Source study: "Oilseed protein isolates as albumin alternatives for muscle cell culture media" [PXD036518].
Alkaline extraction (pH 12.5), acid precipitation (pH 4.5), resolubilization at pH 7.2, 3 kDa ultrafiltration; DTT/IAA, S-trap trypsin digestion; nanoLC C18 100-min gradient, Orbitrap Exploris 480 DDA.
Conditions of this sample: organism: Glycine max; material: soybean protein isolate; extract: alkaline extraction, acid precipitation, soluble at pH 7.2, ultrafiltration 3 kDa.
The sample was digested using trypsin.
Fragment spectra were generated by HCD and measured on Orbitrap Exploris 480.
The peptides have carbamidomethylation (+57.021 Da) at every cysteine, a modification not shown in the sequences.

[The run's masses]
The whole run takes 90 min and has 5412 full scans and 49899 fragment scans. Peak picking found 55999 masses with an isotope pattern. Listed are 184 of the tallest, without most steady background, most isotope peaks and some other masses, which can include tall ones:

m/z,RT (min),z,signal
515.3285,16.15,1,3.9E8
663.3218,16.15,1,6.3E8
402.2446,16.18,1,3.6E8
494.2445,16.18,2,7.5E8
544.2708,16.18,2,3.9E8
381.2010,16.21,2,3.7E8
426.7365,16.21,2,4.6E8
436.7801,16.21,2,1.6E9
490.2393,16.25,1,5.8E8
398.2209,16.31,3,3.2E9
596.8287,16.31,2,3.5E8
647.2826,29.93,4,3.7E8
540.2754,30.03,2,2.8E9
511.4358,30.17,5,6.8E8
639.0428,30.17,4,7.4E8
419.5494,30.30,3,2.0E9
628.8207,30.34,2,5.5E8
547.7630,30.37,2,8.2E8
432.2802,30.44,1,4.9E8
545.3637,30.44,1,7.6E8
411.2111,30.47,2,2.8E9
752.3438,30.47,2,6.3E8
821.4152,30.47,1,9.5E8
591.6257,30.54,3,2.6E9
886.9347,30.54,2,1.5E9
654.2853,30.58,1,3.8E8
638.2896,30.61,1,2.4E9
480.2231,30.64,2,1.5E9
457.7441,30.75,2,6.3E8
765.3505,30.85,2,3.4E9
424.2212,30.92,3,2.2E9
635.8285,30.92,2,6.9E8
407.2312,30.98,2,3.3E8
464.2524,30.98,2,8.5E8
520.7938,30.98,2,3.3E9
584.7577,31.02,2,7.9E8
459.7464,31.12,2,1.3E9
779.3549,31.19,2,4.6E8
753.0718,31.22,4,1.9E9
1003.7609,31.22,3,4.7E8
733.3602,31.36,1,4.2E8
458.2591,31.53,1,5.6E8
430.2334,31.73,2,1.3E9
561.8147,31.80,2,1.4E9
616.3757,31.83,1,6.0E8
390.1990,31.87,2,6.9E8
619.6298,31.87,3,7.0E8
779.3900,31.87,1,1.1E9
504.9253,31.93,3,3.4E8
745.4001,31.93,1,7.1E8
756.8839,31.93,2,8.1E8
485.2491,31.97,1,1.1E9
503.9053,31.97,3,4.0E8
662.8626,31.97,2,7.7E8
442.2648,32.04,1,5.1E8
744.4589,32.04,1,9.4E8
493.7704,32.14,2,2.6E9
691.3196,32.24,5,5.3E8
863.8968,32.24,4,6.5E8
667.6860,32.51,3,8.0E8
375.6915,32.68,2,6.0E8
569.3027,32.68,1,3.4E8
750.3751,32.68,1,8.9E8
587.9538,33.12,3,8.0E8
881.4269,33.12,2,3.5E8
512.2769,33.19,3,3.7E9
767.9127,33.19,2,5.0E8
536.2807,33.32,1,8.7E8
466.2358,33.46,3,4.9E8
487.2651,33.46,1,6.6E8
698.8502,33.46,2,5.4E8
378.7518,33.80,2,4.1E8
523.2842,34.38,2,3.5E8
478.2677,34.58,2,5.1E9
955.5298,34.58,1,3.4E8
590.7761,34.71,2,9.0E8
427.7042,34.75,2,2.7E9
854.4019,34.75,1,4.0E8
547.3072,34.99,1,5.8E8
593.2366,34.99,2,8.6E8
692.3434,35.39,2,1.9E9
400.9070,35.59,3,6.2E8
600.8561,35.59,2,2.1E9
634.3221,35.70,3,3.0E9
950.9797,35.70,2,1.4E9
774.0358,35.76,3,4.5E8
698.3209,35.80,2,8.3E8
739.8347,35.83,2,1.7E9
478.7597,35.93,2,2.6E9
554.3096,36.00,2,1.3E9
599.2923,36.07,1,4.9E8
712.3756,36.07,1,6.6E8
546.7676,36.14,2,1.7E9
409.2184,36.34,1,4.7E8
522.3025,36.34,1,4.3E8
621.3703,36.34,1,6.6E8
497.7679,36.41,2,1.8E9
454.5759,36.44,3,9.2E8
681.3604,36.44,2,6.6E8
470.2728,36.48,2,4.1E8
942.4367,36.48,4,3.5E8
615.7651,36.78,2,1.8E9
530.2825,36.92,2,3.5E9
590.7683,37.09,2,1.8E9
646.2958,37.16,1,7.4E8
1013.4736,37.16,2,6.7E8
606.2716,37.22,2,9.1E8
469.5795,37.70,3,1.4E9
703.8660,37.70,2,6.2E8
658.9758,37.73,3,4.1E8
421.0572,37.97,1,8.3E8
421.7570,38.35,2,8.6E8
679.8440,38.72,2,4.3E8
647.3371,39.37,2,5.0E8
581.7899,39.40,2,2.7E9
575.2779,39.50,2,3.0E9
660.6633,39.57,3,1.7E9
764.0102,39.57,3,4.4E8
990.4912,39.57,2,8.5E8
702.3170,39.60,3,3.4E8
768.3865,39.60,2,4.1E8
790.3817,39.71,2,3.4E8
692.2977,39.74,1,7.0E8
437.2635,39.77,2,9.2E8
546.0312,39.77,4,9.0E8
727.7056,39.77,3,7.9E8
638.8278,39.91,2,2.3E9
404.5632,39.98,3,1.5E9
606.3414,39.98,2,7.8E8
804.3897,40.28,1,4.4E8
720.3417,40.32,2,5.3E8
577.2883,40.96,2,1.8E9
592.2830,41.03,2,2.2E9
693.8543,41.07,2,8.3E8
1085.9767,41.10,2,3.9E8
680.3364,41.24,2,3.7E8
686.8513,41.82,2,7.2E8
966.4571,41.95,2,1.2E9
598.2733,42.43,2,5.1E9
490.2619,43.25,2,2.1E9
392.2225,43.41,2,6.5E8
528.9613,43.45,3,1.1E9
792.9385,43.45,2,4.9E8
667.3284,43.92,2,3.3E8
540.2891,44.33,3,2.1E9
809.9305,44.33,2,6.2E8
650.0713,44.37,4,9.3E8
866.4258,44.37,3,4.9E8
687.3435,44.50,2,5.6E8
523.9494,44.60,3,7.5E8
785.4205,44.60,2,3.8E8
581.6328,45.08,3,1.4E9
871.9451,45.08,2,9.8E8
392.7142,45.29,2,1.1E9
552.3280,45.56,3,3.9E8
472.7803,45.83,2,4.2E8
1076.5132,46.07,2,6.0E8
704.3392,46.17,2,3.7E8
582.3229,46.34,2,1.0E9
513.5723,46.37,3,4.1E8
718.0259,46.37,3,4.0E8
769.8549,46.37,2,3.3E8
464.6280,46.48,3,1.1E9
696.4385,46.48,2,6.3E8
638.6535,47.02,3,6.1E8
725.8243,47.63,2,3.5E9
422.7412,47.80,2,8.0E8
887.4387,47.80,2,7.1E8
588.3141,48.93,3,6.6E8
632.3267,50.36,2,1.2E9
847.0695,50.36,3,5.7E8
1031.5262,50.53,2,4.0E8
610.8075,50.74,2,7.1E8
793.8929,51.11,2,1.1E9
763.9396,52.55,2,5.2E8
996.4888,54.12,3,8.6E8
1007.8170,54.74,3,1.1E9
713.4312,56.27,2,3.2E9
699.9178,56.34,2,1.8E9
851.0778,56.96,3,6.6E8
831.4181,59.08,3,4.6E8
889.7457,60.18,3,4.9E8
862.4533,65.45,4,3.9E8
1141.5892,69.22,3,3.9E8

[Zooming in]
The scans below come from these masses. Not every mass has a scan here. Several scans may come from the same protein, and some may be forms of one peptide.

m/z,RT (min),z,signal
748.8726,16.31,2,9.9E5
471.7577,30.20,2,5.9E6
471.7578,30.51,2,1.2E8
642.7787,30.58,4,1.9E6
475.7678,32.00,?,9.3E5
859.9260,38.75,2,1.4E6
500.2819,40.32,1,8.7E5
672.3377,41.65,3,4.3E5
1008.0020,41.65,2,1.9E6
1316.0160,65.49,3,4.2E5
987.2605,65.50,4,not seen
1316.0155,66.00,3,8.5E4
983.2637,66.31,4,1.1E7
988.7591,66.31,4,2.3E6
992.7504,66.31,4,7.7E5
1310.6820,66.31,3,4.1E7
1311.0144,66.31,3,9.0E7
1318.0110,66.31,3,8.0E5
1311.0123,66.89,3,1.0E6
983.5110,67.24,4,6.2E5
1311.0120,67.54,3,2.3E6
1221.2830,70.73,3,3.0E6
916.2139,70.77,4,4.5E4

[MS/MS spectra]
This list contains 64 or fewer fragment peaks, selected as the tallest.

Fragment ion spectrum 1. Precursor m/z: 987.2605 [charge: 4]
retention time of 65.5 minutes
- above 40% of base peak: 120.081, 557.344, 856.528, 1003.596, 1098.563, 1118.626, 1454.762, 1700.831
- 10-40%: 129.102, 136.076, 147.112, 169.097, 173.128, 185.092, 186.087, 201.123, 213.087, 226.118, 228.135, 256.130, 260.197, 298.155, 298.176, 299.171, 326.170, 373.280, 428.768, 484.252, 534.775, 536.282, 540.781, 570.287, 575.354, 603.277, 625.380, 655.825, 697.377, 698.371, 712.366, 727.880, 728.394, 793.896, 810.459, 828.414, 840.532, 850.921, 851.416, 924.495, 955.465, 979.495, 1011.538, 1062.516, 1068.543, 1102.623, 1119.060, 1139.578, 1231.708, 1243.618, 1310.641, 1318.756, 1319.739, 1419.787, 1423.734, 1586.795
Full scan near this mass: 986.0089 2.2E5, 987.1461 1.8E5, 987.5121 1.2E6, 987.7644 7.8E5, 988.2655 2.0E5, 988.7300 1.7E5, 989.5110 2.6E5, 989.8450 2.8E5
Labelled peaks:
- 147.112: y1
- 260.197: y2
- 373.280: y3
- 575.354: y4
- 856.528: y7
- 428.768: y7^2
- 1003.596: y8
- 1118.626: y9
- 1231.708: y10
- 1419.787: y12
- 625.380: b5
- 810.459: b7
- 924.495: b8
- 1011.538: b9
- 1098.563: b10
- 1310.641: b12
- 655.825: b12^2
- 1423.734: b13
- 712.366: b13^2
- 1586.795: b14
- 793.896: b14^2
- 1700.831: b15
- 850.921: b15^2
- 129.102: y1-18
- 557.344: y4-18
- 540.781: b10-18^2
- 1062.516: b20-17^2
- 1119.060: b21-17^2
- 169.097: internal PA
- 173.128: internal SI-28
- 185.092: internal SP
- 186.087: internal GQ
- 201.123: internal SI
- 213.087: internal PD
- 226.118: internal PQ
- 228.135: internal NI
- 299.171: internal IGQ
- 326.170: internal PDI
- 484.252: internal PALW(ox)
- 603.277: internal PDIYN
- 120.081: immonium F
- 136.076: immonium Y
- 851.416: b15^2 M+1
Proposed sequence: LRQNIGQNSSPDIYNPQAGSITTATSLDFPALW(ox)LLK
Estimated confidence: 90%
From: Glycinin G2 (GY2, P04405)

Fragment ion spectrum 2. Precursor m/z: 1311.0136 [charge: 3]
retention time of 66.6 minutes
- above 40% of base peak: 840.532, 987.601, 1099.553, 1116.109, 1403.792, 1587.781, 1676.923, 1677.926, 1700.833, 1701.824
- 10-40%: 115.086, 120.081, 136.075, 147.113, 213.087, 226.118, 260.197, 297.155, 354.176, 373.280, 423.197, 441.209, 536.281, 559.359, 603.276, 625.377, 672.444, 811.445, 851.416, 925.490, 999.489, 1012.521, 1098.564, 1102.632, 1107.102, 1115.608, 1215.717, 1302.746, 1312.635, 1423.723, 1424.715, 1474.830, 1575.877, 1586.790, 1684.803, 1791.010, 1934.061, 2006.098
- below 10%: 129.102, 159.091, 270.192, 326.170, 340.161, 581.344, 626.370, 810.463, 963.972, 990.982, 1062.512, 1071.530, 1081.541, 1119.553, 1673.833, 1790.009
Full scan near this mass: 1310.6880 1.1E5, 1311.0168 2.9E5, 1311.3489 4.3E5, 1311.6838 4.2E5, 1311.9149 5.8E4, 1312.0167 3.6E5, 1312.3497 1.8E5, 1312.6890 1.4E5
Labelled peaks:
- 147.113: y1
- 260.197: y2
- 373.280: y3
- 559.359: y4
- 672.444: y5
- 840.532: y7
- 987.601: y8
- 1102.632: y9
- 1215.717: y10
- 1302.746: y11
- 1403.792: y12
- 1474.830: y13
- 1575.877: y14
- 1676.923: y15
- 1790.009: y16
- 1934.061: y18
- 1115.608: y21^2
- 270.192: b2
- 625.377: b5
- 811.445: b7
- 925.490: b8
- 1012.521: b9
- 1099.553: b10
- 1424.715: b13
- 1587.781: b14
- 1701.824: b15
- 851.416: b15^2
- 963.972: b17^2
- 999.489: b18^2
- 129.102: y1-18
- 1107.102: y21-17^2
- 1081.541: b10-18
- 1684.803: b15-17
- 990.982: b18-17^2
- 1062.512: b20-18^2
- 1119.553: b21-17^2
- 1673.833: a15
- 213.087: internal PD
- 226.118: internal PQ
- 297.155: internal PQA
- 326.170: internal PDI
- 340.161: internal NPQ
- 354.176: internal PQAG
- 441.209: internal PQAGS
- 581.344: internal PALWL
- 603.276: internal PDIYN
- 120.081: immonium F
- 136.075: immonium Y
- 159.091: immonium W
- 1116.109: y21^2 M+1
- 1677.926: y15 M+1
- 1791.010: y16 M+1
Proposed sequence: LRQNIGQ(deam)NSSPDIYNPQAGSITTATSLDFPALWLLK
Estimated confidence: 45%
Could also be: LRQNIGQN(deam)SSPDIYNPQAGSITTATSLDFPALWLLK - 30%; LRQN(deam)IGQNSSPDIYNPQAGSITTATSLDFPALWLLK - 15%; LRQ(deam)NIGQNSSPDIYNPQAGSITTATSLDFPALWLLK - 5%
From: Glycinin G2 (GY2, P04405)

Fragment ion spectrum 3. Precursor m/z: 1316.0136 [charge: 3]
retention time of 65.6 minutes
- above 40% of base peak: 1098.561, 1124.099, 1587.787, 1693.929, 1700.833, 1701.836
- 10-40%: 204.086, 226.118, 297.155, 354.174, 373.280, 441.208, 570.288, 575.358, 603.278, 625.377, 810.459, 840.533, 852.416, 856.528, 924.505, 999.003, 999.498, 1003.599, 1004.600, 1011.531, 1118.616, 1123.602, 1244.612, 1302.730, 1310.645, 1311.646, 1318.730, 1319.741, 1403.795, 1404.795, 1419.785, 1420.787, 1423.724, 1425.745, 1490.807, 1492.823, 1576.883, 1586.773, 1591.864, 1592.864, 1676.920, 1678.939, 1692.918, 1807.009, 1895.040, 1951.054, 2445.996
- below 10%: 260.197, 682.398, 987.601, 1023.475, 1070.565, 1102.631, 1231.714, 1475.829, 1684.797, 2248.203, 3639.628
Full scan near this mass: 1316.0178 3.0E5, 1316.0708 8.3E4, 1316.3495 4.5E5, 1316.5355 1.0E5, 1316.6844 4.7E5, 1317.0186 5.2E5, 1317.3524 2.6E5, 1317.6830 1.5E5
Same neutral mass as scan 1, at another charge and at about the same time. Recurring here: scan 1's y2, y3, y4, y7, y8, y9, y10 and y12.
Labelled peaks:
- 260.197: y2
- 373.280: y3
- 575.358: y4
- 856.528: y7
- 1003.599: y8
- 1118.616: y9
- 1231.714: y10
- 1318.730: y11
- 1419.785: y12
- 1490.807: y13
- 1591.864: y14
- 1692.918: y15
- 1123.602: y21^2
- 625.377: b5
- 682.398: b6
- 810.459: b7
- 924.505: b8
- 1011.531: b9
- 1098.561: b10
- 1310.645: b12
- 1423.724: b13
- 1586.773: b14
- 1700.833: b15
- 999.003: b18^2
- 1070.565: a10
- 297.155: internal PQA
- 354.174: internal PQAG
- 441.208: internal PQAGS
- 603.278: internal PDIYN
- 999.498: b18^2 M+1
- 1004.600: y8 M+1
- 1124.099: y21^2 M+1
- 1311.646: b12 M+1
- 1420.787: y12 M+1
- 1587.787: b14 M+1
- 1592.864: y14 M+1
- 1693.929: y15 M+1
- 1701.836: b15 M+1
Proposed sequence: LRQNIGQNSSPDIYNPQAGSITTATSLDFPALW(ox)LLK
Estimated confidence: 75%
From: Glycinin G2 (GY2, P04405), if the peptide is right

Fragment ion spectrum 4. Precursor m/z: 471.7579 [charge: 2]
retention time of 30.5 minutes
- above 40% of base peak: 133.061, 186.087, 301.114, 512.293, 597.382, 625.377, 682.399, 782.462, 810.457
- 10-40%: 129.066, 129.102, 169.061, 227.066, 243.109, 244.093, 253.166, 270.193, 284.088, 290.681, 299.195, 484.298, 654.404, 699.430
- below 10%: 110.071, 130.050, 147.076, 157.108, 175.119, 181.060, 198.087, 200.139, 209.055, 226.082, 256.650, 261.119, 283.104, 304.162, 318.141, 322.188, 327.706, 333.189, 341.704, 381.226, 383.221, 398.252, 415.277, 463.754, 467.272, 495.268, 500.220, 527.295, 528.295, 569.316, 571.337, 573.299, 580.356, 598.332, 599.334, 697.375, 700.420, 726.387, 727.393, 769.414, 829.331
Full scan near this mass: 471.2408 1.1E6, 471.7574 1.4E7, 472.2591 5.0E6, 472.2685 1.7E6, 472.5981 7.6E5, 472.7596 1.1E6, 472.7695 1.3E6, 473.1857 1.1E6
Labelled peaks:
- 133.061: y1
- 261.119: y2
- 318.141: y3
- 270.193: b2
- 398.252: b3
- 512.293: b4
- 256.650: b4^2
- 625.377: b5
- 682.399: b6
- 341.704: b6^2
- 810.457: b7
- 243.109: y2-18
- 244.093: y2-17
- 301.114: y3-17
- 253.166: b2-17
- 381.226: b3-17
- 495.268: b4-17
- 333.189: b6-17^2
- 484.298: a4
- 597.382: a5
- 654.404: a6
- 782.462: a7
- 186.087: internal GQ
Proposed sequence: LRQNIGQN
Estimated confidence: 99%
From: Glycinin G2 (GY2, P04405)

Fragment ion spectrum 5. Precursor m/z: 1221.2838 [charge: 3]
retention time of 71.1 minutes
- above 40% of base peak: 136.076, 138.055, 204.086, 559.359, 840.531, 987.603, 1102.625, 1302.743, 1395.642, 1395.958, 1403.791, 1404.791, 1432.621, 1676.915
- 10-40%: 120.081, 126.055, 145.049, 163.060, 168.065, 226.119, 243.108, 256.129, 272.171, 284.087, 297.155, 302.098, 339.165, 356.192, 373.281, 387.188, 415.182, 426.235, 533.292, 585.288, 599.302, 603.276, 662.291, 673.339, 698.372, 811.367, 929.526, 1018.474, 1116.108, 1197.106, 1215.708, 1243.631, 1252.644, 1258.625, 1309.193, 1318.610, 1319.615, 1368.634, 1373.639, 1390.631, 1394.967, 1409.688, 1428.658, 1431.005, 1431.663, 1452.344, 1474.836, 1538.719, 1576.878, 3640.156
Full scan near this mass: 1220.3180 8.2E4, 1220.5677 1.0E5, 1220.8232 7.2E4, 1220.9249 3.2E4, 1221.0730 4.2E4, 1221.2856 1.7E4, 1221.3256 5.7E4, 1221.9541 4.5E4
Labelled peaks:
- 373.281: y3
- 559.359: y4
- 840.531: y7
- 987.603: y8
- 1102.625: y9
- 1215.708: y10
- 1302.743: y11
- 1403.791: y12
- 1474.836: y13
- 1676.915: y15
- 1116.108: y21^2
- 243.108: b2
- 356.192: b3
- 1431.663: b13
- 339.165: b3-17
- 811.367: b8-18
- 603.276: internal PDIYN
- 120.081: immonium F
- 136.076: immonium Y
- 1404.791: y12 M+1
Proposed sequence: QNIGQNSSPDIYNPQ(deam)AGSITTATSLDFPALWLLK
Estimated confidence: 45%
Could also be: QNIGQNSSPDIYN(deam)PQAGSITTATSLDFPALWLLK - 25%
From: Glycinin G2 (GY2, P04405), if the peptide is right

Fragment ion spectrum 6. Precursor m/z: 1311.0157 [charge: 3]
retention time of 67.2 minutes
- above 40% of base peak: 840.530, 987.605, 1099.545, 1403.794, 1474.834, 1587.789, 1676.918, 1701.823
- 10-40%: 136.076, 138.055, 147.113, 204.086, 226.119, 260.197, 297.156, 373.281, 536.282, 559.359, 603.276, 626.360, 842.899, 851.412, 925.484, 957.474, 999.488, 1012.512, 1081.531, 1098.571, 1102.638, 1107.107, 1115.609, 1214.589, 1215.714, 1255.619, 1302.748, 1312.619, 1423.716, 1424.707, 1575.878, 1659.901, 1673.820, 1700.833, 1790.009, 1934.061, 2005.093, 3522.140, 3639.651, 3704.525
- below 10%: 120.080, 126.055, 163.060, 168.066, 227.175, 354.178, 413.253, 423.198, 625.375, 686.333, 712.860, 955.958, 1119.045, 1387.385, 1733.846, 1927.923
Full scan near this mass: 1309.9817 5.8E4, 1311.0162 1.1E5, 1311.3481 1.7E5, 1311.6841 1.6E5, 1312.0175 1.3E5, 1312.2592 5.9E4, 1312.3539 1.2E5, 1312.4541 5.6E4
Labelled peaks:
- 147.113: y1
- 260.197: y2
- 373.281: y3
- 559.359: y4
- 840.530: y7
- 987.605: y8
- 1102.638: y9
- 1215.714: y10
- 1302.748: y11
- 1403.794: y12
- 1474.834: y13
- 1575.878: y14
- 1676.918: y15
- 1790.009: y16
- 1934.061: y18
- 2005.093: y19
- 1115.609: y21^2
- 626.360: b5
- 925.484: b8
- 1012.512: b9
- 1099.545: b10
- 1424.707: b13
- 712.860: b13^2
- 1587.789: b14
- 1701.823: b15
- 851.412: b15^2
- 999.488: b18^2
- 1659.901: y15-17
- 1107.107: y21-17^2
- 1081.531: b10-18
- 842.899: b15-17^2
- 1119.045: b21-18^2
- 1255.619: b24-18^2
- 1673.820: a15
- 226.119: internal PQ
- 227.175: internal LL
- 297.156: internal PQA
- 354.178: internal PQAG
- 413.253: internal LWL
- 603.276: internal PDIYN
- 120.080: immonium F
- 136.076: immonium Y
Proposed sequence: LRQN(deam)IGQNSSPDIYNPQAGSITTATSLDFPALWLLK
Estimated confidence: 45%
Could also be: LRQNIGQN(deam)SSPDIYNPQAGSITTATSLDFPALWLLK - 25%; LRQ(deam)NIGQNSSPDIYNPQAGSITTATSLDFPALWLLK - 15%; LRQNIGQ(deam)NSSPDIYNPQAGSITTATSLDFPALWLLK - 10%
From: Glycinin G2 (GY2, P04405)

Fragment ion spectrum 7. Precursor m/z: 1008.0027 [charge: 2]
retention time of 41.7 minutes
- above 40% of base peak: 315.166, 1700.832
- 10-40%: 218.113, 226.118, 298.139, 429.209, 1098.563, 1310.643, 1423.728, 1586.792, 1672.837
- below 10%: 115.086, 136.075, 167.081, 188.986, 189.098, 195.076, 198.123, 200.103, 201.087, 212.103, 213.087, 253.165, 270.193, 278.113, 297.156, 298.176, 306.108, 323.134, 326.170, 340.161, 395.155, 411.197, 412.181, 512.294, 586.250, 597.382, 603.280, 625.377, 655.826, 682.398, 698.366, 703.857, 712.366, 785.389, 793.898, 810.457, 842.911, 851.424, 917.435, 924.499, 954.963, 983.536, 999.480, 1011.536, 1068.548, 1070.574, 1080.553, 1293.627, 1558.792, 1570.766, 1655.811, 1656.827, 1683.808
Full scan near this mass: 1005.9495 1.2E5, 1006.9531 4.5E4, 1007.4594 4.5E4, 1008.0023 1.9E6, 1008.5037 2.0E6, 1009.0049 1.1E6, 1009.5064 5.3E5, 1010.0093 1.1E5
Compared with scan 4, this peptide measures about 1072.49 Da heavier. Recurring here: that scan's b2, b4, b5, b6 and b7.
Labelled peaks:
- 218.113: y2
- 315.166: y3
- 429.209: y4
- 917.435: y8
- 270.193: b2
- 512.294: b4
- 625.377: b5
- 682.398: b6
- 810.457: b7
- 924.499: b8
- 1011.536: b9
- 1098.563: b10
- 1310.643: b12
- 655.826: b12^2
- 1423.728: b13
- 712.366: b13^2
- 1586.792: b14
- 793.898: b14^2
- 1700.832: b15
- 200.103: y2-18
- 201.087: y2-17
- 297.156: y3-18
- 298.139: y3-17
- 411.197: y4-18
- 412.181: y4-17
- 253.165: b2-17
- 1080.553: b10-18
- 1293.627: b12-17
- 703.857: b13-17^2
- 785.389: b14-17^2
- 1683.808: b15-17
- 954.963: b17-17^2
- 597.382: a5
- 983.536: a9
- 1070.574: a10
- 1558.792: a14
- 1672.837: a15
- 999.480: parent-17^2
- 198.123: internal PQ-28
- 212.103: internal NP
- 213.087: internal PD
- 226.118: internal PQ
- 278.113: internal YN
- 326.170: internal PDI
- 340.161: internal NPQ
- 603.280: internal PDIYN
- 136.075: immonium Y
Proposed sequence: LRQNIGQNSSPDIYNPQA
Estimated confidence: 99%
From: Glycinin G2 (GY2, P04405)

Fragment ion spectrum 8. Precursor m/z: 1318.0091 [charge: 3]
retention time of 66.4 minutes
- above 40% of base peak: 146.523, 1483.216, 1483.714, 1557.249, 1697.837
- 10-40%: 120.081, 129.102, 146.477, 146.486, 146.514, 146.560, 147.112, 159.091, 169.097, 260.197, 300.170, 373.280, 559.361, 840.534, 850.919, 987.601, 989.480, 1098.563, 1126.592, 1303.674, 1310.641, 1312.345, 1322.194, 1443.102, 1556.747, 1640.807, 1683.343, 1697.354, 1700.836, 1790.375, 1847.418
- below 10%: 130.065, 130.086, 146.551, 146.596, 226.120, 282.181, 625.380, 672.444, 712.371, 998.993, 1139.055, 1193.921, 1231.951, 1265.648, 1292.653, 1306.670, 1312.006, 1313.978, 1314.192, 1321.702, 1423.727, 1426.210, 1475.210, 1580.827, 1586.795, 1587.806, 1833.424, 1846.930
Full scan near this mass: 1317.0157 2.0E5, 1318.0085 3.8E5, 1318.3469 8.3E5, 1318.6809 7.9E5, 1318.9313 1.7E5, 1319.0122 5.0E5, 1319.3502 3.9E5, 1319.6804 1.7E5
Labelled peaks:
- 147.112: y1
- 260.197: y2
- 373.280: y3
- 559.361: y4
- 672.444: y5
- 840.534: y7
- 987.601: y8
- 1126.592: y21^2
- 1321.702: y24^2
- 625.380: b5
- 1098.563: b10
- 1310.641: b12
- 1423.727: b13
- 712.371: b13^2
- 1586.795: b14
- 1700.836: b15
- 850.919: b15^2
- 998.993: b18^2
- 1483.216: b28^2
- 1556.747: b29^2
- 1640.807: b31^2
- 1697.354: b32^2
- 1790.375: b33^2
- 1846.930: b34^2
- 129.102: y1-18
- 130.086: y1-17
- 1580.827: y14-17
- 1833.424: y34-17^2
- 1312.006: parent-18^3
- 1312.345: parent-17^3
- 169.097: internal PA
- 226.120: internal PQ
- 282.181: internal PAL
- 300.170: internal LW
- 120.081: immonium F
- 159.091: immonium W
- 1322.194: y24^2 M+1
- 1483.714: b28^2 M+1
- 1557.249: b29^2 M+1
- 1587.806: b14 M+1
- 1847.418: b34^2 M+1
Proposed sequence: LRQNIGQNSSPDIYNPQAGSITTATSLDFPALWLLK plus a sodium ion in place of a proton (+21.982 Da), site not determined
Estimated confidence: 40%
From: Glycinin G2 (GY2, P04405), if the peptide is right

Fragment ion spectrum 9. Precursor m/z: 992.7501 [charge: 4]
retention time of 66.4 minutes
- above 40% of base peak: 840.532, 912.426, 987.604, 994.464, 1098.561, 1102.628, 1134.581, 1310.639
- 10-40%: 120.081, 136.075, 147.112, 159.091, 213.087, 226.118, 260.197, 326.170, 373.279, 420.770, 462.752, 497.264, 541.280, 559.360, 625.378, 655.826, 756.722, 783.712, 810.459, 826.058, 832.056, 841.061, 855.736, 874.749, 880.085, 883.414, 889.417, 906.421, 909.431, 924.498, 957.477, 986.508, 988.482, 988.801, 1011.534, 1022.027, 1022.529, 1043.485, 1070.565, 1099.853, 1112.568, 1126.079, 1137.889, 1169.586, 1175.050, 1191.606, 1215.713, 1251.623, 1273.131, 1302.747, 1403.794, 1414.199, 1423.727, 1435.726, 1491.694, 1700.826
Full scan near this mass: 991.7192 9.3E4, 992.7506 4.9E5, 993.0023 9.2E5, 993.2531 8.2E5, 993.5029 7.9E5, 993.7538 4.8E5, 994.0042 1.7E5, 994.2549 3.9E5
Labelled peaks: no assignments
Proposed sequence: not identified

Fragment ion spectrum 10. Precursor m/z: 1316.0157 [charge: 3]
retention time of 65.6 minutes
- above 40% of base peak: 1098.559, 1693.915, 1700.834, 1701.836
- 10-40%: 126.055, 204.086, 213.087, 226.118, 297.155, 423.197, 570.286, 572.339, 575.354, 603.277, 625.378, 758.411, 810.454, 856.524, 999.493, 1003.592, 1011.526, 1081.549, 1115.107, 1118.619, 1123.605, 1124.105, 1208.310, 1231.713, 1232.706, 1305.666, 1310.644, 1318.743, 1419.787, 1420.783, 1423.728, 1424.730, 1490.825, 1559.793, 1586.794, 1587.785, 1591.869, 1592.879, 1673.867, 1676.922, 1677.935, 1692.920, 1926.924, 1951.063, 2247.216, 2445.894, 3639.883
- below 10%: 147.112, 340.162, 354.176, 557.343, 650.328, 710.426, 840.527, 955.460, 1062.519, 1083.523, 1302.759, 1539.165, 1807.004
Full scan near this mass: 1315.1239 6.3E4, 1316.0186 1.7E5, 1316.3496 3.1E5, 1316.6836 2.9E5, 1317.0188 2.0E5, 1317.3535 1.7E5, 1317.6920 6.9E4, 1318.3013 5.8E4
The same neutral mass as scan 1, in a different charge state and at about the same time. Recurring here: that scan's b15, y1, y4, y7, y8, y9, y10 and y12.
Labelled peaks:
- 147.112: y1
- 575.354: y4
- 856.524: y7
- 1003.592: y8
- 1118.619: y9
- 1231.713: y10
- 1318.743: y11
- 1419.787: y12
- 1490.825: y13
- 1591.869: y14
- 1692.920: y15
- 1123.605: y21^2
- 1424.730: y26^2
- 625.378: b5
- 810.454: b7
- 1011.526: b9
- 1098.559: b10
- 1310.644: b12
- 1423.728: b13
- 1586.794: b14
- 1700.834: b15
- 557.343: y4-18
- 1559.793: y29-18^2
- 213.087: internal PD
- 226.118: internal PQ
- 297.155: internal PQA
- 340.162: internal NPQ
- 354.176: internal PQAG
- 603.277: internal PDIYN
- 710.426: internal PALW(ox)LL
- 1124.105: y21^2 M+1
- 1232.706: y10 M+1
- 1420.783: y12 M+1
- 1587.785: b14 M+1
- 1592.879: y14 M+1
- 1693.915: y15 M+1
- 1701.836: b15 M+1
Proposed sequence: LRQNIGQNSSPDIYNPQAGSITTATSLDFPALW(ox)LLK
Estimated confidence: 70%
From: Glycinin G2 (GY2, P04405), if the peptide is right

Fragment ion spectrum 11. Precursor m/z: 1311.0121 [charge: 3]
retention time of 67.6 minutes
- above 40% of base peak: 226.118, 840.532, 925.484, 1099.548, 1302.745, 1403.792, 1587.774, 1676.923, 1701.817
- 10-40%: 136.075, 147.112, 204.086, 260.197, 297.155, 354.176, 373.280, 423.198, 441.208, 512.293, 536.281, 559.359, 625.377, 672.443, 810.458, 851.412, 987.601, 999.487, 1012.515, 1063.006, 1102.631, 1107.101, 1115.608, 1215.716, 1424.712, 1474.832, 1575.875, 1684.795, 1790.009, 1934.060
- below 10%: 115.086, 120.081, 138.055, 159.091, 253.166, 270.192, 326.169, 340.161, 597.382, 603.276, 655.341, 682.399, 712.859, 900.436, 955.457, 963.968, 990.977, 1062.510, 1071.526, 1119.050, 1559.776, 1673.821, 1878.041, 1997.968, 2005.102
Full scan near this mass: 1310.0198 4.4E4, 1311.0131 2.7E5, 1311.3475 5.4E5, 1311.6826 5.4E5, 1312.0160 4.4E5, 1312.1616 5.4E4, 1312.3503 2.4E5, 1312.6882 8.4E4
Against scan 1, the neutral mass is about 15.00 Da lighter. Shared peaks include scan 1's b5, b7, y1, y2 and y3.
Labelled peaks:
- 147.112: y1
- 260.197: y2
- 373.280: y3
- 559.359: y4
- 672.443: y5
- 840.532: y7
- 987.601: y8
- 1102.631: y9
- 1215.716: y10
- 1302.745: y11
- 1403.792: y12
- 1474.832: y13
- 1575.875: y14
- 1676.923: y15
- 1790.009: y16
- 1934.060: y18
- 2005.102: y19
- 1115.608: y21^2
- 270.192: b2
- 512.293: b4
- 625.377: b5
- 682.399: b6
- 810.458: b7
- 925.484: b8
- 1012.515: b9
- 1099.548: b10
- 1424.712: b13
- 712.859: b13^2
- 1587.774: b14
- 1701.817: b15
- 851.412: b15^2
- 963.968: b17^2
- 1997.968: b18
- 999.487: b18^2
- 1107.101: y21-17^2
- 253.166: b2-17
- 1684.795: b15-17
- 955.457: b17-17^2
- 990.977: b18-17^2
- 1062.510: b20-18^2
- 1063.006: b20-17^2
- 1119.050: b21-18^2
- 597.382: a5
- 1559.776: a14
- 1673.821: a15
- 226.118: internal PQ
- 297.155: internal PQA
- 326.169: internal PDI
- 340.161: internal NPQ
- 354.176: internal PQAG
- 441.208: internal PQAGS
- 603.276: internal PDIYN
- 120.081: immonium F
- 136.075: immonium Y
- 159.091: immonium W
Proposed sequence: LRQNIGQN(deam)SSPDIYNPQAGSITTATSLDFPALWLLK
Estimated confidence: 98%
From: Glycinin G2 (GY2, P04405)

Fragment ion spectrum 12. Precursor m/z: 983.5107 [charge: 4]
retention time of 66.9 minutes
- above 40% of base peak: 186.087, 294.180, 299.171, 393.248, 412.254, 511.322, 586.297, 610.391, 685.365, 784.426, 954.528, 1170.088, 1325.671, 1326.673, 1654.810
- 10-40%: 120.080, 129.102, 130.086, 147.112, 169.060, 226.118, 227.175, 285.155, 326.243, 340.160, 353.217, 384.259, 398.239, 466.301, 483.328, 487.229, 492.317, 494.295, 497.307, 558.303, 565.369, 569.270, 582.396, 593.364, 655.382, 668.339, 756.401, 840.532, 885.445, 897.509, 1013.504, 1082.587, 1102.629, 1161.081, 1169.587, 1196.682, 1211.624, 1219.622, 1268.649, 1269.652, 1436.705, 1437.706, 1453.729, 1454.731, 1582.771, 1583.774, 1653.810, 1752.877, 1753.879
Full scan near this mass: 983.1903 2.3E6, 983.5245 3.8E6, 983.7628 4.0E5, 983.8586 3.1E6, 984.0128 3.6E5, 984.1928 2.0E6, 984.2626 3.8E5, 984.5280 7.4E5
Labelled peaks:
- 147.112: y1
- 840.532: y7
- 1102.629: y9
- 1653.810: y31^2
- 129.102: y1-18
- 130.086: y1-17
- 412.254: y7-17^2
- 1169.587: b22-18^2
- 1170.088: b22-17^2
- 120.080: immonium F
Proposed sequence: LRQNIGQNSSPDIYN(deam)PQAGSITTATSLDFPALWLLK
Estimated confidence: 15%
Could also be: LRQN(deam)IGQNSSPDIYNPQAGSITTATSLDFPALWLLK - 10%; LRQNIGQN(deam)SSPDIYNPQAGSITTATSLDFPALWLLK - 10%; LRQNIGQNSSPDIYNPQ(deam)AGSITTATSLDFPALWLLK - 5%
From: Glycinin G2 (GY2, P04405), if the peptide is right

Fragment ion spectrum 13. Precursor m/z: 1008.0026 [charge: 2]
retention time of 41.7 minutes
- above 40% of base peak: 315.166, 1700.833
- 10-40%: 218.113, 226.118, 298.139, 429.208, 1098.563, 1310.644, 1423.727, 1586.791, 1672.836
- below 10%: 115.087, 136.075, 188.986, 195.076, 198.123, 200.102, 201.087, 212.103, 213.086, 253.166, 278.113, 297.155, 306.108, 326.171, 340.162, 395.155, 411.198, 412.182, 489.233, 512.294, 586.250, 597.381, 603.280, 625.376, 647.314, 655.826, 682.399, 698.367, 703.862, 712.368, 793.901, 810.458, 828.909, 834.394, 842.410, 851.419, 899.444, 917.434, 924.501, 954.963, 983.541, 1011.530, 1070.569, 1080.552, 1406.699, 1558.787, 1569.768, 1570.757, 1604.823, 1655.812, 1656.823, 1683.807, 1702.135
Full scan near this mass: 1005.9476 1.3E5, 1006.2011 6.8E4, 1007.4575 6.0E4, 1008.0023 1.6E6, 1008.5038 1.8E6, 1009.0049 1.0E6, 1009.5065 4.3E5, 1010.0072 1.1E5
The same precursor as scan 7 and at about the same time. Shared peaks include scan 7's b13^2, b14, b14^2, b15, y2, y3, y4 and y8.
Labelled peaks:
- 218.113: y2
- 315.166: y3
- 429.208: y4
- 917.434: y8
- 512.294: b4
- 625.376: b5
- 682.399: b6
- 810.458: b7
- 924.501: b8
- 1011.530: b9
- 1098.563: b10
- 1310.644: b12
- 655.826: b12^2
- 1423.727: b13
- 712.368: b13^2
- 1586.791: b14
- 793.901: b14^2
- 1700.833: b15
- 899.444: b16^2
- 200.102: y2-18
- 201.087: y2-17
- 297.155: y3-18
- 298.139: y3-17
- 411.198: y4-18
- 412.182: y4-17
- 253.166: b2-17
- 1080.552: b10-18
- 647.314: b12-17^2
- 1406.699: b13-17
- 1569.768: b14-17
- 1683.807: b15-17
- 842.410: b15-17^2
- 954.963: b17-17^2
- 597.381: a5
- 983.541: a9
- 1070.569: a10
- 1558.787: a14
- 1672.836: a15
- 198.123: internal PQ-28
- 212.103: internal NP
- 213.086: internal PD
- 226.118: internal PQ
- 278.113: internal YN
- 326.171: internal PDI
- 340.162: internal NPQ
- 489.233: internal PDIY
- 603.280: internal PDIYN
- 136.075: immonium Y
Proposed sequence: LRQNIGQNSSPDIYNPQA
Estimated confidence: 99%
From: Glycinin G2 (GY2, P04405)

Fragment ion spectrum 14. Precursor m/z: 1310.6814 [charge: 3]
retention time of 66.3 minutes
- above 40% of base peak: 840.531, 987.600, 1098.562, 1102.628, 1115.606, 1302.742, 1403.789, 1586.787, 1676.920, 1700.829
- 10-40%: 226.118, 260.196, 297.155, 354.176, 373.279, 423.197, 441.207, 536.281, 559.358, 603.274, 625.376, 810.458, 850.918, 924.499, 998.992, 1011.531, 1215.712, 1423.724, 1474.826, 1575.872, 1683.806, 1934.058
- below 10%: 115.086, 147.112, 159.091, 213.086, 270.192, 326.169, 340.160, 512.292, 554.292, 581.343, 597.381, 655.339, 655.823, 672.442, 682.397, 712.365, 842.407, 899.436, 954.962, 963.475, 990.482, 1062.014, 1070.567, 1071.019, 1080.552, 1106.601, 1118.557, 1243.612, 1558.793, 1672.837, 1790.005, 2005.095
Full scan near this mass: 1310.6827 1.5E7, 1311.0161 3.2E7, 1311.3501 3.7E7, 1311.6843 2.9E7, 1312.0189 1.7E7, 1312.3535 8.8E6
Relative to scan 11, this peptide measures about 0.99 Da lighter. Recurring here: scan 11's y12, y13, y14, y15, y16, y18, y19 and y21^2. Shifted by that mass, divided by the ion's charge: that scan's b8 to 924.499, b9 to 1011.531, b10 to 1098.562, b13 to 1423.724, b13^2 to 712.365.
Labelled peaks:
- 147.112: y1
- 260.196: y2
- 373.279: y3
- 559.358: y4
- 672.442: y5
- 840.531: y7
- 987.600: y8
- 1102.628: y9
- 1215.712: y10
- 1302.742: y11
- 1403.789: y12
- 1474.826: y13
- 1575.872: y14
- 1676.920: y15
- 1790.005: y16
- 1934.058: y18
- 2005.095: y19
- 1115.606: y21^2
- 270.192: b2
- 512.292: b4
- 625.376: b5
- 682.397: b6
- 810.458: b7
- 924.499: b8
- 1011.531: b9
- 1098.562: b10
- 655.823: b12^2
- 1423.724: b13
- 712.365: b13^2
- 1586.787: b14
- 1700.829: b15
- 850.918: b15^2
- 899.436: b16^2
- 963.475: b17^2
- 998.992: b18^2
- 1071.019: b20^2
- 1106.601: y21-18^2
- 1080.552: b10-18
- 1683.806: b15-17
- 842.407: b15-17^2
- 954.962: b17-17^2
- 990.482: b18-17^2
- 1062.014: b20-18^2
- 1118.557: b21-18^2
- 597.381: a5
- 1070.567: a10
- 1558.793: a14
- 1672.837: a15
- 213.086: internal PD
- 226.118: internal PQ
- 297.155: internal PQA
- 326.169: internal PDI
- 340.160: internal NPQ
- 354.176: internal PQAG
- 441.207: internal PQAGS
- 554.292: internal PQAGSI
- 581.343: internal PALWL
- 603.274: internal PDIYN
- 159.091: immonium W
Proposed sequence: LRQNIGQNSSPDIYNPQAGSITTATSLDFPALWLLK
Estimated confidence: 99%
From: Glycinin G2 (GY2, P04405)

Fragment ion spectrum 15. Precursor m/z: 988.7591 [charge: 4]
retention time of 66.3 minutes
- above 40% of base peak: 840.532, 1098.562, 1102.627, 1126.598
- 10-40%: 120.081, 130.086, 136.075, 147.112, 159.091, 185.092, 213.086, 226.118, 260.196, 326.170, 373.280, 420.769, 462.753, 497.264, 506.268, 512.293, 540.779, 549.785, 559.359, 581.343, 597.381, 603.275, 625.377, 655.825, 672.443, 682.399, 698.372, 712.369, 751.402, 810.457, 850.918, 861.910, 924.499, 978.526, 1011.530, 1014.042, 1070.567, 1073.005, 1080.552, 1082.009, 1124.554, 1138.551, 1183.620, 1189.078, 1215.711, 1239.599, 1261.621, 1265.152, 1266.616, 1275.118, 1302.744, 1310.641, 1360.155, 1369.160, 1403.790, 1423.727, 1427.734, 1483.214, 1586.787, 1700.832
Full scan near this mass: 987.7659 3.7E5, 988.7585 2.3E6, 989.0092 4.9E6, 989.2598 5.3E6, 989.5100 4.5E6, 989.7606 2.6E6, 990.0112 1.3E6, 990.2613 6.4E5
Labelled peaks: no assignments
Proposed sequence: no confident match

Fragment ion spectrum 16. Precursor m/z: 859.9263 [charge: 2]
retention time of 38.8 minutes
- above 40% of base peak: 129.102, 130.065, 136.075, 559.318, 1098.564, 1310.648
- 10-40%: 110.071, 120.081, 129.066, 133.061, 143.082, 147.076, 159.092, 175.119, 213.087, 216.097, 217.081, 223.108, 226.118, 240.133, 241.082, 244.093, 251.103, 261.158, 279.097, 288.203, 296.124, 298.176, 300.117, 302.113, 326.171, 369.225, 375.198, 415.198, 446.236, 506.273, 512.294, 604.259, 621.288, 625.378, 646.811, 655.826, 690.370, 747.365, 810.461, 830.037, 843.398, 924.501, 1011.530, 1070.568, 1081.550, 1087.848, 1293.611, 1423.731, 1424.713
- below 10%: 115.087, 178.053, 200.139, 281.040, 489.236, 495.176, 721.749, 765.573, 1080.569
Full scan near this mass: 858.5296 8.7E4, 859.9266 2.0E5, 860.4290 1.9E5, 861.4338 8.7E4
Compared with scan 13, this peptide measures about 296.15 Da lighter. Recurring here: scan 13's b5, b7, b8, b9, b10, b12, b12^2 and b13. Shifted by that mass: that scan's y4 to 133.061 (y1 here), y8 to 621.288 (y5 here).
Labelled peaks:
- 133.061: y1
- 296.124: y2
- 621.288: y5
- 512.294: b4
- 625.378: b5
- 810.461: b7
- 924.501: b8
- 1011.530: b9
- 506.273: b9^2
- 1098.564: b10
- 1310.648: b12
- 655.826: b12^2
- 1423.731: b13
- 279.097: y2-17
- 604.259: y5-17
- 1293.611: b12-17
- 1070.568: a10
- 300.117: internal SPD
- 326.171: internal PDI
- 489.236: internal PDIY
- 136.075: immonium Y
Proposed sequence: LRQNIGQNSSPDIYN
Estimated confidence: 99%
From: Glycinin G2 (GY2, P04405)

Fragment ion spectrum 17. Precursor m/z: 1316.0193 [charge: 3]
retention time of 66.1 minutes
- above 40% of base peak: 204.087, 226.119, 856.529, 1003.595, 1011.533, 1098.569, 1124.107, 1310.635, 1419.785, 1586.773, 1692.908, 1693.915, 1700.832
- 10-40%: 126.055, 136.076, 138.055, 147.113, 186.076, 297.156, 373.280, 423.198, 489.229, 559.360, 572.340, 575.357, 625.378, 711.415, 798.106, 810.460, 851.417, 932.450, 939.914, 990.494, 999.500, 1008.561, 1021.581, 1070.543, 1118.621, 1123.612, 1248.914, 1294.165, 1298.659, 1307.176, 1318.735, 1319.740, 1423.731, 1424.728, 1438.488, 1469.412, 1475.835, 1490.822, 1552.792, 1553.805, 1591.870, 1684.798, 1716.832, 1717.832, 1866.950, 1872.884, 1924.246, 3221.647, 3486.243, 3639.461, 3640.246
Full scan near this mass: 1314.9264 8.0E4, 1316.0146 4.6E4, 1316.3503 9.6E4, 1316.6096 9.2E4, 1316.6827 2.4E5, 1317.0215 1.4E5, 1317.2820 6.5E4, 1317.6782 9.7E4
The same neutral mass as scan 1, at another charge. The peaks in common include scan 1's b15, y1, y3, y4, y7, y8, y9 and y12.
Labelled peaks:
- 147.113: y1
- 373.280: y3
- 575.357: y4
- 856.529: y7
- 1003.595: y8
- 1118.621: y9
- 1318.735: y11
- 1419.785: y12
- 1490.822: y13
- 1591.870: y14
- 1692.908: y15
- 1123.612: y21^2
- 1424.728: y26^2
- 625.378: b5
- 810.460: b7
- 1011.533: b9
- 1098.569: b10
- 1310.635: b12
- 1423.731: b13
- 1586.773: b14
- 1700.832: b15
- 990.494: b18-17^2
- 226.119: internal PQ
- 297.156: internal PQA
- 136.076: immonium Y
- 1124.107: y21^2 M+1
- 1319.740: y11 M+1
- 1693.915: y15 M+1
Proposed sequence: LRQNIGQNSSPDIYNPQAGSITTATSLDFPALW(ox)LLK
Estimated confidence: 55%
Could also be: LRQNIGQNSSPDIYNPQAGSITTATSLDFP(ox)ALWLLK - 15%
From: Glycinin G2 (GY2, P04405), if the peptide is right

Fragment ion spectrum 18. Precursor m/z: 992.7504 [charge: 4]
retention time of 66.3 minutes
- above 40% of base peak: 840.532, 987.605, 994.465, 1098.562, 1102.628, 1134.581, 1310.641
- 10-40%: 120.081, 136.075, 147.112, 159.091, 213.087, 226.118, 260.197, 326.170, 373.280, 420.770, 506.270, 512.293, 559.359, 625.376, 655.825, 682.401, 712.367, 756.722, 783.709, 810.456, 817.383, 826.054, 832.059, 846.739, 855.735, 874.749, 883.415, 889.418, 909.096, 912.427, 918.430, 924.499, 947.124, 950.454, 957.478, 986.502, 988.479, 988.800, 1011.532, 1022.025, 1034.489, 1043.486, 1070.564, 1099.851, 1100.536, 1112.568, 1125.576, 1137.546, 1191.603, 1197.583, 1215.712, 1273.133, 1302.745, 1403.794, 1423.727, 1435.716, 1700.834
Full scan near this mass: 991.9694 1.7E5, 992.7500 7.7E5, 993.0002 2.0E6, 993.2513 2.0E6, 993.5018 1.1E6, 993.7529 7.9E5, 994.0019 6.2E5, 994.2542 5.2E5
Labelled peaks: no assignments
Proposed sequence: no confident match

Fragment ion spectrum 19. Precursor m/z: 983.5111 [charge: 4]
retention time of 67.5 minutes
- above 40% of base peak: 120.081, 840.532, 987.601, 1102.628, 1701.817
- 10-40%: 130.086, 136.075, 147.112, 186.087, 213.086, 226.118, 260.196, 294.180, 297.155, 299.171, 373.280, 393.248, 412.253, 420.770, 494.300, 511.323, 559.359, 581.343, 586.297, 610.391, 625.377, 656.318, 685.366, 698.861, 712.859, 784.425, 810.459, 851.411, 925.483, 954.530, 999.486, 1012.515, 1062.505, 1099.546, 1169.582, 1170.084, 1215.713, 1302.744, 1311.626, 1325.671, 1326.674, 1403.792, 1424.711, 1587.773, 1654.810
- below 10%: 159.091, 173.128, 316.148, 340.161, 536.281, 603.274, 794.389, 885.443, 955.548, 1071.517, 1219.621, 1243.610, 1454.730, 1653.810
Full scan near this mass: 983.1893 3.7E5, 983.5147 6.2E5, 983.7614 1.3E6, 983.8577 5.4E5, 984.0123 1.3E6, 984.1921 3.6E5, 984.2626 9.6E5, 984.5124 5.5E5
The same neutral mass as scan 11, in a different charge state and at about the same time. Recurring here: scan 11's y3, y4, y7, y8, y9, y10, y11 and y12.
Labelled peaks:
- 147.112: y1
- 260.196: y2
- 373.280: y3
- 559.359: y4
- 840.532: y7
- 420.770: y7^2
- 987.601: y8
- 494.300: y8^2
- 1102.628: y9
- 1215.713: y10
- 1302.744: y11
- 1403.792: y12
- 625.377: b5
- 810.459: b7
- 925.483: b8
- 1012.515: b9
- 1099.546: b10
- 1311.626: b12
- 656.318: b12^2
- 1424.711: b13
- 712.859: b13^2
- 1587.773: b14
- 794.389: b14^2
- 1701.817: b15
- 851.411: b15^2
- 999.486: b18^2
- 1071.517: b20^2
- 130.086: y1-17
- 412.253: y7-17^2
- 1062.505: b20-18^2
- 1169.582: b22-18^2
- 186.087: internal GQ
- 213.086: internal PD
- 226.118: internal PQ
- 297.155: internal PQA
- 299.171: internal IGQ
- 316.148: internal SLD
- 340.161: internal NPQ
- 581.343: internal PALWL
- 603.274: internal PDIYN
- 120.081: immonium F
- 136.075: immonium Y
- 159.091: immonium W
Proposed sequence: LRQNIGQN(deam)SSPDIYNPQAGSITTATSLDFPALWLLK
Estimated confidence: 95%
From: Glycinin G2 (GY2, P04405)

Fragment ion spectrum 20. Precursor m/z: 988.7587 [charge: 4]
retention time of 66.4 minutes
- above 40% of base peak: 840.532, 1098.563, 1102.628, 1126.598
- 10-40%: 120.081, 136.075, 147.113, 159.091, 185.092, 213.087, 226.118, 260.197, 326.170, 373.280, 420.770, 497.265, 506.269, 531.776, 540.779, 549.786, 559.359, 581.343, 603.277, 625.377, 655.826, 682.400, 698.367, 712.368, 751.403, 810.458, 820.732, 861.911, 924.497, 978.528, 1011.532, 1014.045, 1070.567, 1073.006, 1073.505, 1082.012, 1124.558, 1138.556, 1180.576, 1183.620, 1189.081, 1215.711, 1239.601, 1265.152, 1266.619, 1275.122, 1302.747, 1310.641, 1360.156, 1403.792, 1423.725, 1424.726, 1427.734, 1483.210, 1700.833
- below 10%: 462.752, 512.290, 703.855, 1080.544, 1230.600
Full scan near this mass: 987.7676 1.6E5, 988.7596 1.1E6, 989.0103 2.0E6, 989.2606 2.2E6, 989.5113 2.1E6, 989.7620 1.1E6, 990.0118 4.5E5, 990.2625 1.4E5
Labelled peaks: no assignments
Proposed sequence: not identified

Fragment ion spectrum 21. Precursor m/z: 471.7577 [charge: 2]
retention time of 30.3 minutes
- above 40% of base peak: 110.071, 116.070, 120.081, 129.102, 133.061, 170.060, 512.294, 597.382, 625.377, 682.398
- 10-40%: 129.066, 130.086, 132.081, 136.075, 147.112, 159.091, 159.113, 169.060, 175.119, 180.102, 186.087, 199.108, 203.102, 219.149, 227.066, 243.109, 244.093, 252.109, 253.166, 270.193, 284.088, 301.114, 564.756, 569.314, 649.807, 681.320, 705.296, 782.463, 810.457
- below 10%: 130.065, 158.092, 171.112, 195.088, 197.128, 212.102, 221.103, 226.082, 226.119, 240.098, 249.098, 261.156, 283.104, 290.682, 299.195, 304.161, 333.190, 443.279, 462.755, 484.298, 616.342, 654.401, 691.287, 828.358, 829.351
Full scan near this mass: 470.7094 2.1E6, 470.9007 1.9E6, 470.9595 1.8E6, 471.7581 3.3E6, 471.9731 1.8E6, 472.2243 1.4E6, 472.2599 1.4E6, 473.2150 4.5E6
Same precursor as scan 4 and at about the same time. Recurring here: that scan's b2, b4, b5, b6, b7 and y1.
Labelled peaks:
- 133.061: y1
- 270.193: b2
- 512.294: b4
- 625.377: b5
- 682.398: b6
- 810.457: b7
- 243.109: y2-18
- 244.093: y2-17
- 301.114: y3-17
- 253.166: b2-17
- 333.190: b6-17^2
- 484.298: a4
- 597.382: a5
- 654.401: a6
- 782.463: a7
- 462.755: parent-18^2
Proposed sequence: LRQNIGQN
Estimated confidence: 99%
From: Glycinin G2 (GY2, P04405)

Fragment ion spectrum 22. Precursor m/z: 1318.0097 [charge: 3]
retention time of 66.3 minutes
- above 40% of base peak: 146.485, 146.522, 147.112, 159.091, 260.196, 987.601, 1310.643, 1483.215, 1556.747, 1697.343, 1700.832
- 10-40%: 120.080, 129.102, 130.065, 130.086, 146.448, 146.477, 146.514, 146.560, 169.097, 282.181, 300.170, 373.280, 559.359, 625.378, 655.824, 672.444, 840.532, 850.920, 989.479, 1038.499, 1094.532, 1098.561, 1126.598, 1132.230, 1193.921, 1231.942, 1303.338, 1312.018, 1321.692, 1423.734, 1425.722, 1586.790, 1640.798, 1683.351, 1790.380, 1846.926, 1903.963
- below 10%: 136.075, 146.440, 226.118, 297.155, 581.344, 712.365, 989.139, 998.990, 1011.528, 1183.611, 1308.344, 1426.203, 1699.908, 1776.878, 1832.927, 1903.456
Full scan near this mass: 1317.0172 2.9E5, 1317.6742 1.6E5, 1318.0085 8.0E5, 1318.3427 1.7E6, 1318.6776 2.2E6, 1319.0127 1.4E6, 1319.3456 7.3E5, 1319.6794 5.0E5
Labelled peaks: no assignments
Proposed sequence: no peptide assigned

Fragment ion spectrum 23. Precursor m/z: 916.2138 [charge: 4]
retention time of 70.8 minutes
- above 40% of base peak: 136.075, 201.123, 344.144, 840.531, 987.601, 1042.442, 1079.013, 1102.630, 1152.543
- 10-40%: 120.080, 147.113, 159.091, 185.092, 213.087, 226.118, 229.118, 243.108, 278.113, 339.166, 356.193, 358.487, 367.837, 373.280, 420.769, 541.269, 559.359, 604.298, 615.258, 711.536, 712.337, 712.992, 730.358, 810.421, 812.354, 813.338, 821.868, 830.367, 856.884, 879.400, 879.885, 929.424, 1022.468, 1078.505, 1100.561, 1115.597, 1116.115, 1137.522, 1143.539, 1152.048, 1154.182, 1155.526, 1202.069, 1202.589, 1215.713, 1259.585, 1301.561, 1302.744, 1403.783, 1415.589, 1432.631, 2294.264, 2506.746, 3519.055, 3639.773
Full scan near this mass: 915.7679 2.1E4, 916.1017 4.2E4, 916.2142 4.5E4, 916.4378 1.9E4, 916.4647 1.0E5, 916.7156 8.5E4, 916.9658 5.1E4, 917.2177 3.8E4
Against scan 11, the neutral mass is about 269.19 Da lighter. The peaks in common include that scan's y4, y7, y8, y9, y10, y11, y12 and y21^2. Moved by the same mass: that scan's b4 to 243.108 (b2 here), b5 to 356.193 (b3 here), b7 to 541.269 (b5 here), b10 to 830.367 (b8 here), b13 to 1155.526 (b11 here).
Labelled peaks:
- 147.113: y1
- 373.280: y3
- 559.359: y4
- 840.531: y7
- 420.769: y7^2
- 987.601: y8
- 1102.630: y9
- 1215.713: y10
- 1302.744: y11
- 1403.783: y12
- 1115.597: y21^2
- 243.108: b2
- 356.193: b3
- 541.269: b5
- 830.367: b8
- 1042.442: b10
- 1155.526: b11
- 1432.631: b13
- 339.166: b3-17
- 812.354: b8-18
- 813.338: b8-17
- 1137.522: b11-18
- 1301.561: b12-17
- 185.092: internal SP
- 201.123: internal SI
- 213.087: internal PD
- 226.118: internal PQ
- 229.118: internal DI
- 278.113: internal YN
- 120.080: immonium F
- 136.075: immonium Y
- 159.091: immonium W
Proposed sequence: QNIGQN(deam)SSPDIYNPQAGSITTATSLDFPALWLLK
Estimated confidence: 80%
Could also be: QNIGQ(deam)NSSPDIYNPQAGSITTATSLDFPALWLLK - 5%
From: Glycinin G2 (GY2, P04405)

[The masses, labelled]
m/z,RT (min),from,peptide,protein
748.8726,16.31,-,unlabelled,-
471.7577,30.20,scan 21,LRQNIGQN,GY2
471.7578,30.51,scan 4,LRQNIGQN,GY2
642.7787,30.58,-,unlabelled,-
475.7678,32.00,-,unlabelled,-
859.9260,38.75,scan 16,LRQNIGQNSSPDIYN,GY2
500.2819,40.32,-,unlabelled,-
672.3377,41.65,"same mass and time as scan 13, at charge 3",LRQNIGQNSSPDIYNPQA,GY2
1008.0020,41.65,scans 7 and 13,LRQNIGQNSSPDIYNPQA,GY2
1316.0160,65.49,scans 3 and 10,LRQNIGQNSSPDIYNPQAGSITTATSLDFPALW(ox)LLK (uncertain),"GY2, if the peptide is right"
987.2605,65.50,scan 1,LRQNIGQNSSPDIYNPQAGSITTATSLDFPALW(ox)LLK,GY2
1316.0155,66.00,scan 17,LRQNIGQNSSPDIYNPQAGSITTATSLDFPALW(ox)LLK (uncertain),"GY2, if the peptide is right"
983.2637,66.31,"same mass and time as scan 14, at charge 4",LRQNIGQNSSPDIYNPQAGSITTATSLDFPALWLLK,GY2
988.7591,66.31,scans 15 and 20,unlabelled,-
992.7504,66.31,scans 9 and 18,unlabelled,-
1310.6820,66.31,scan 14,LRQNIGQNSSPDIYNPQAGSITTATSLDFPALWLLK,GY2
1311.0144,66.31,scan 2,LRQNIGQ(deam)NSSPDIYNPQAGSITTATSLDFPALWLLK (site uncertain),GY2
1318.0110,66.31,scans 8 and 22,"LRQNIGQNSSPDIYNPQAGSITTATSLDFPALWLLK, carrying a sodium ion in place of a proton (+21.982 Da) at an undetermined site (only a guess)","GY2, if the peptide is right"
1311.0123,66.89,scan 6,LRQN(deam)IGQNSSPDIYNPQAGSITTATSLDFPALWLLK (site uncertain),GY2
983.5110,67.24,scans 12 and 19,LRQNIGQN(deam)SSPDIYNPQAGSITTATSLDFPALWLLK,GY2
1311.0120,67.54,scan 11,LRQNIGQN(deam)SSPDIYNPQAGSITTATSLDFPALWLLK,GY2
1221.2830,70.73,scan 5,QNIGQNSSPDIYNPQ(deam)AGSITTATSLDFPALWLLK (only a guess),"GY2, if the peptide is right"
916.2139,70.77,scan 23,QNIGQN(deam)SSPDIYNPQAGSITTATSLDFPALWLLK (site uncertain),GY2

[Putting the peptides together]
- Scans 1, 2, 4, 6, 7, 11, 13, 14, 16, 19, 21 and 23: 5 peptides of Glycinin G2 (GY2, P04405). These scans cover residues 311-346 of its 485 residues. Scans 3, 5, 8, 10, 12 and 17 may belong here too.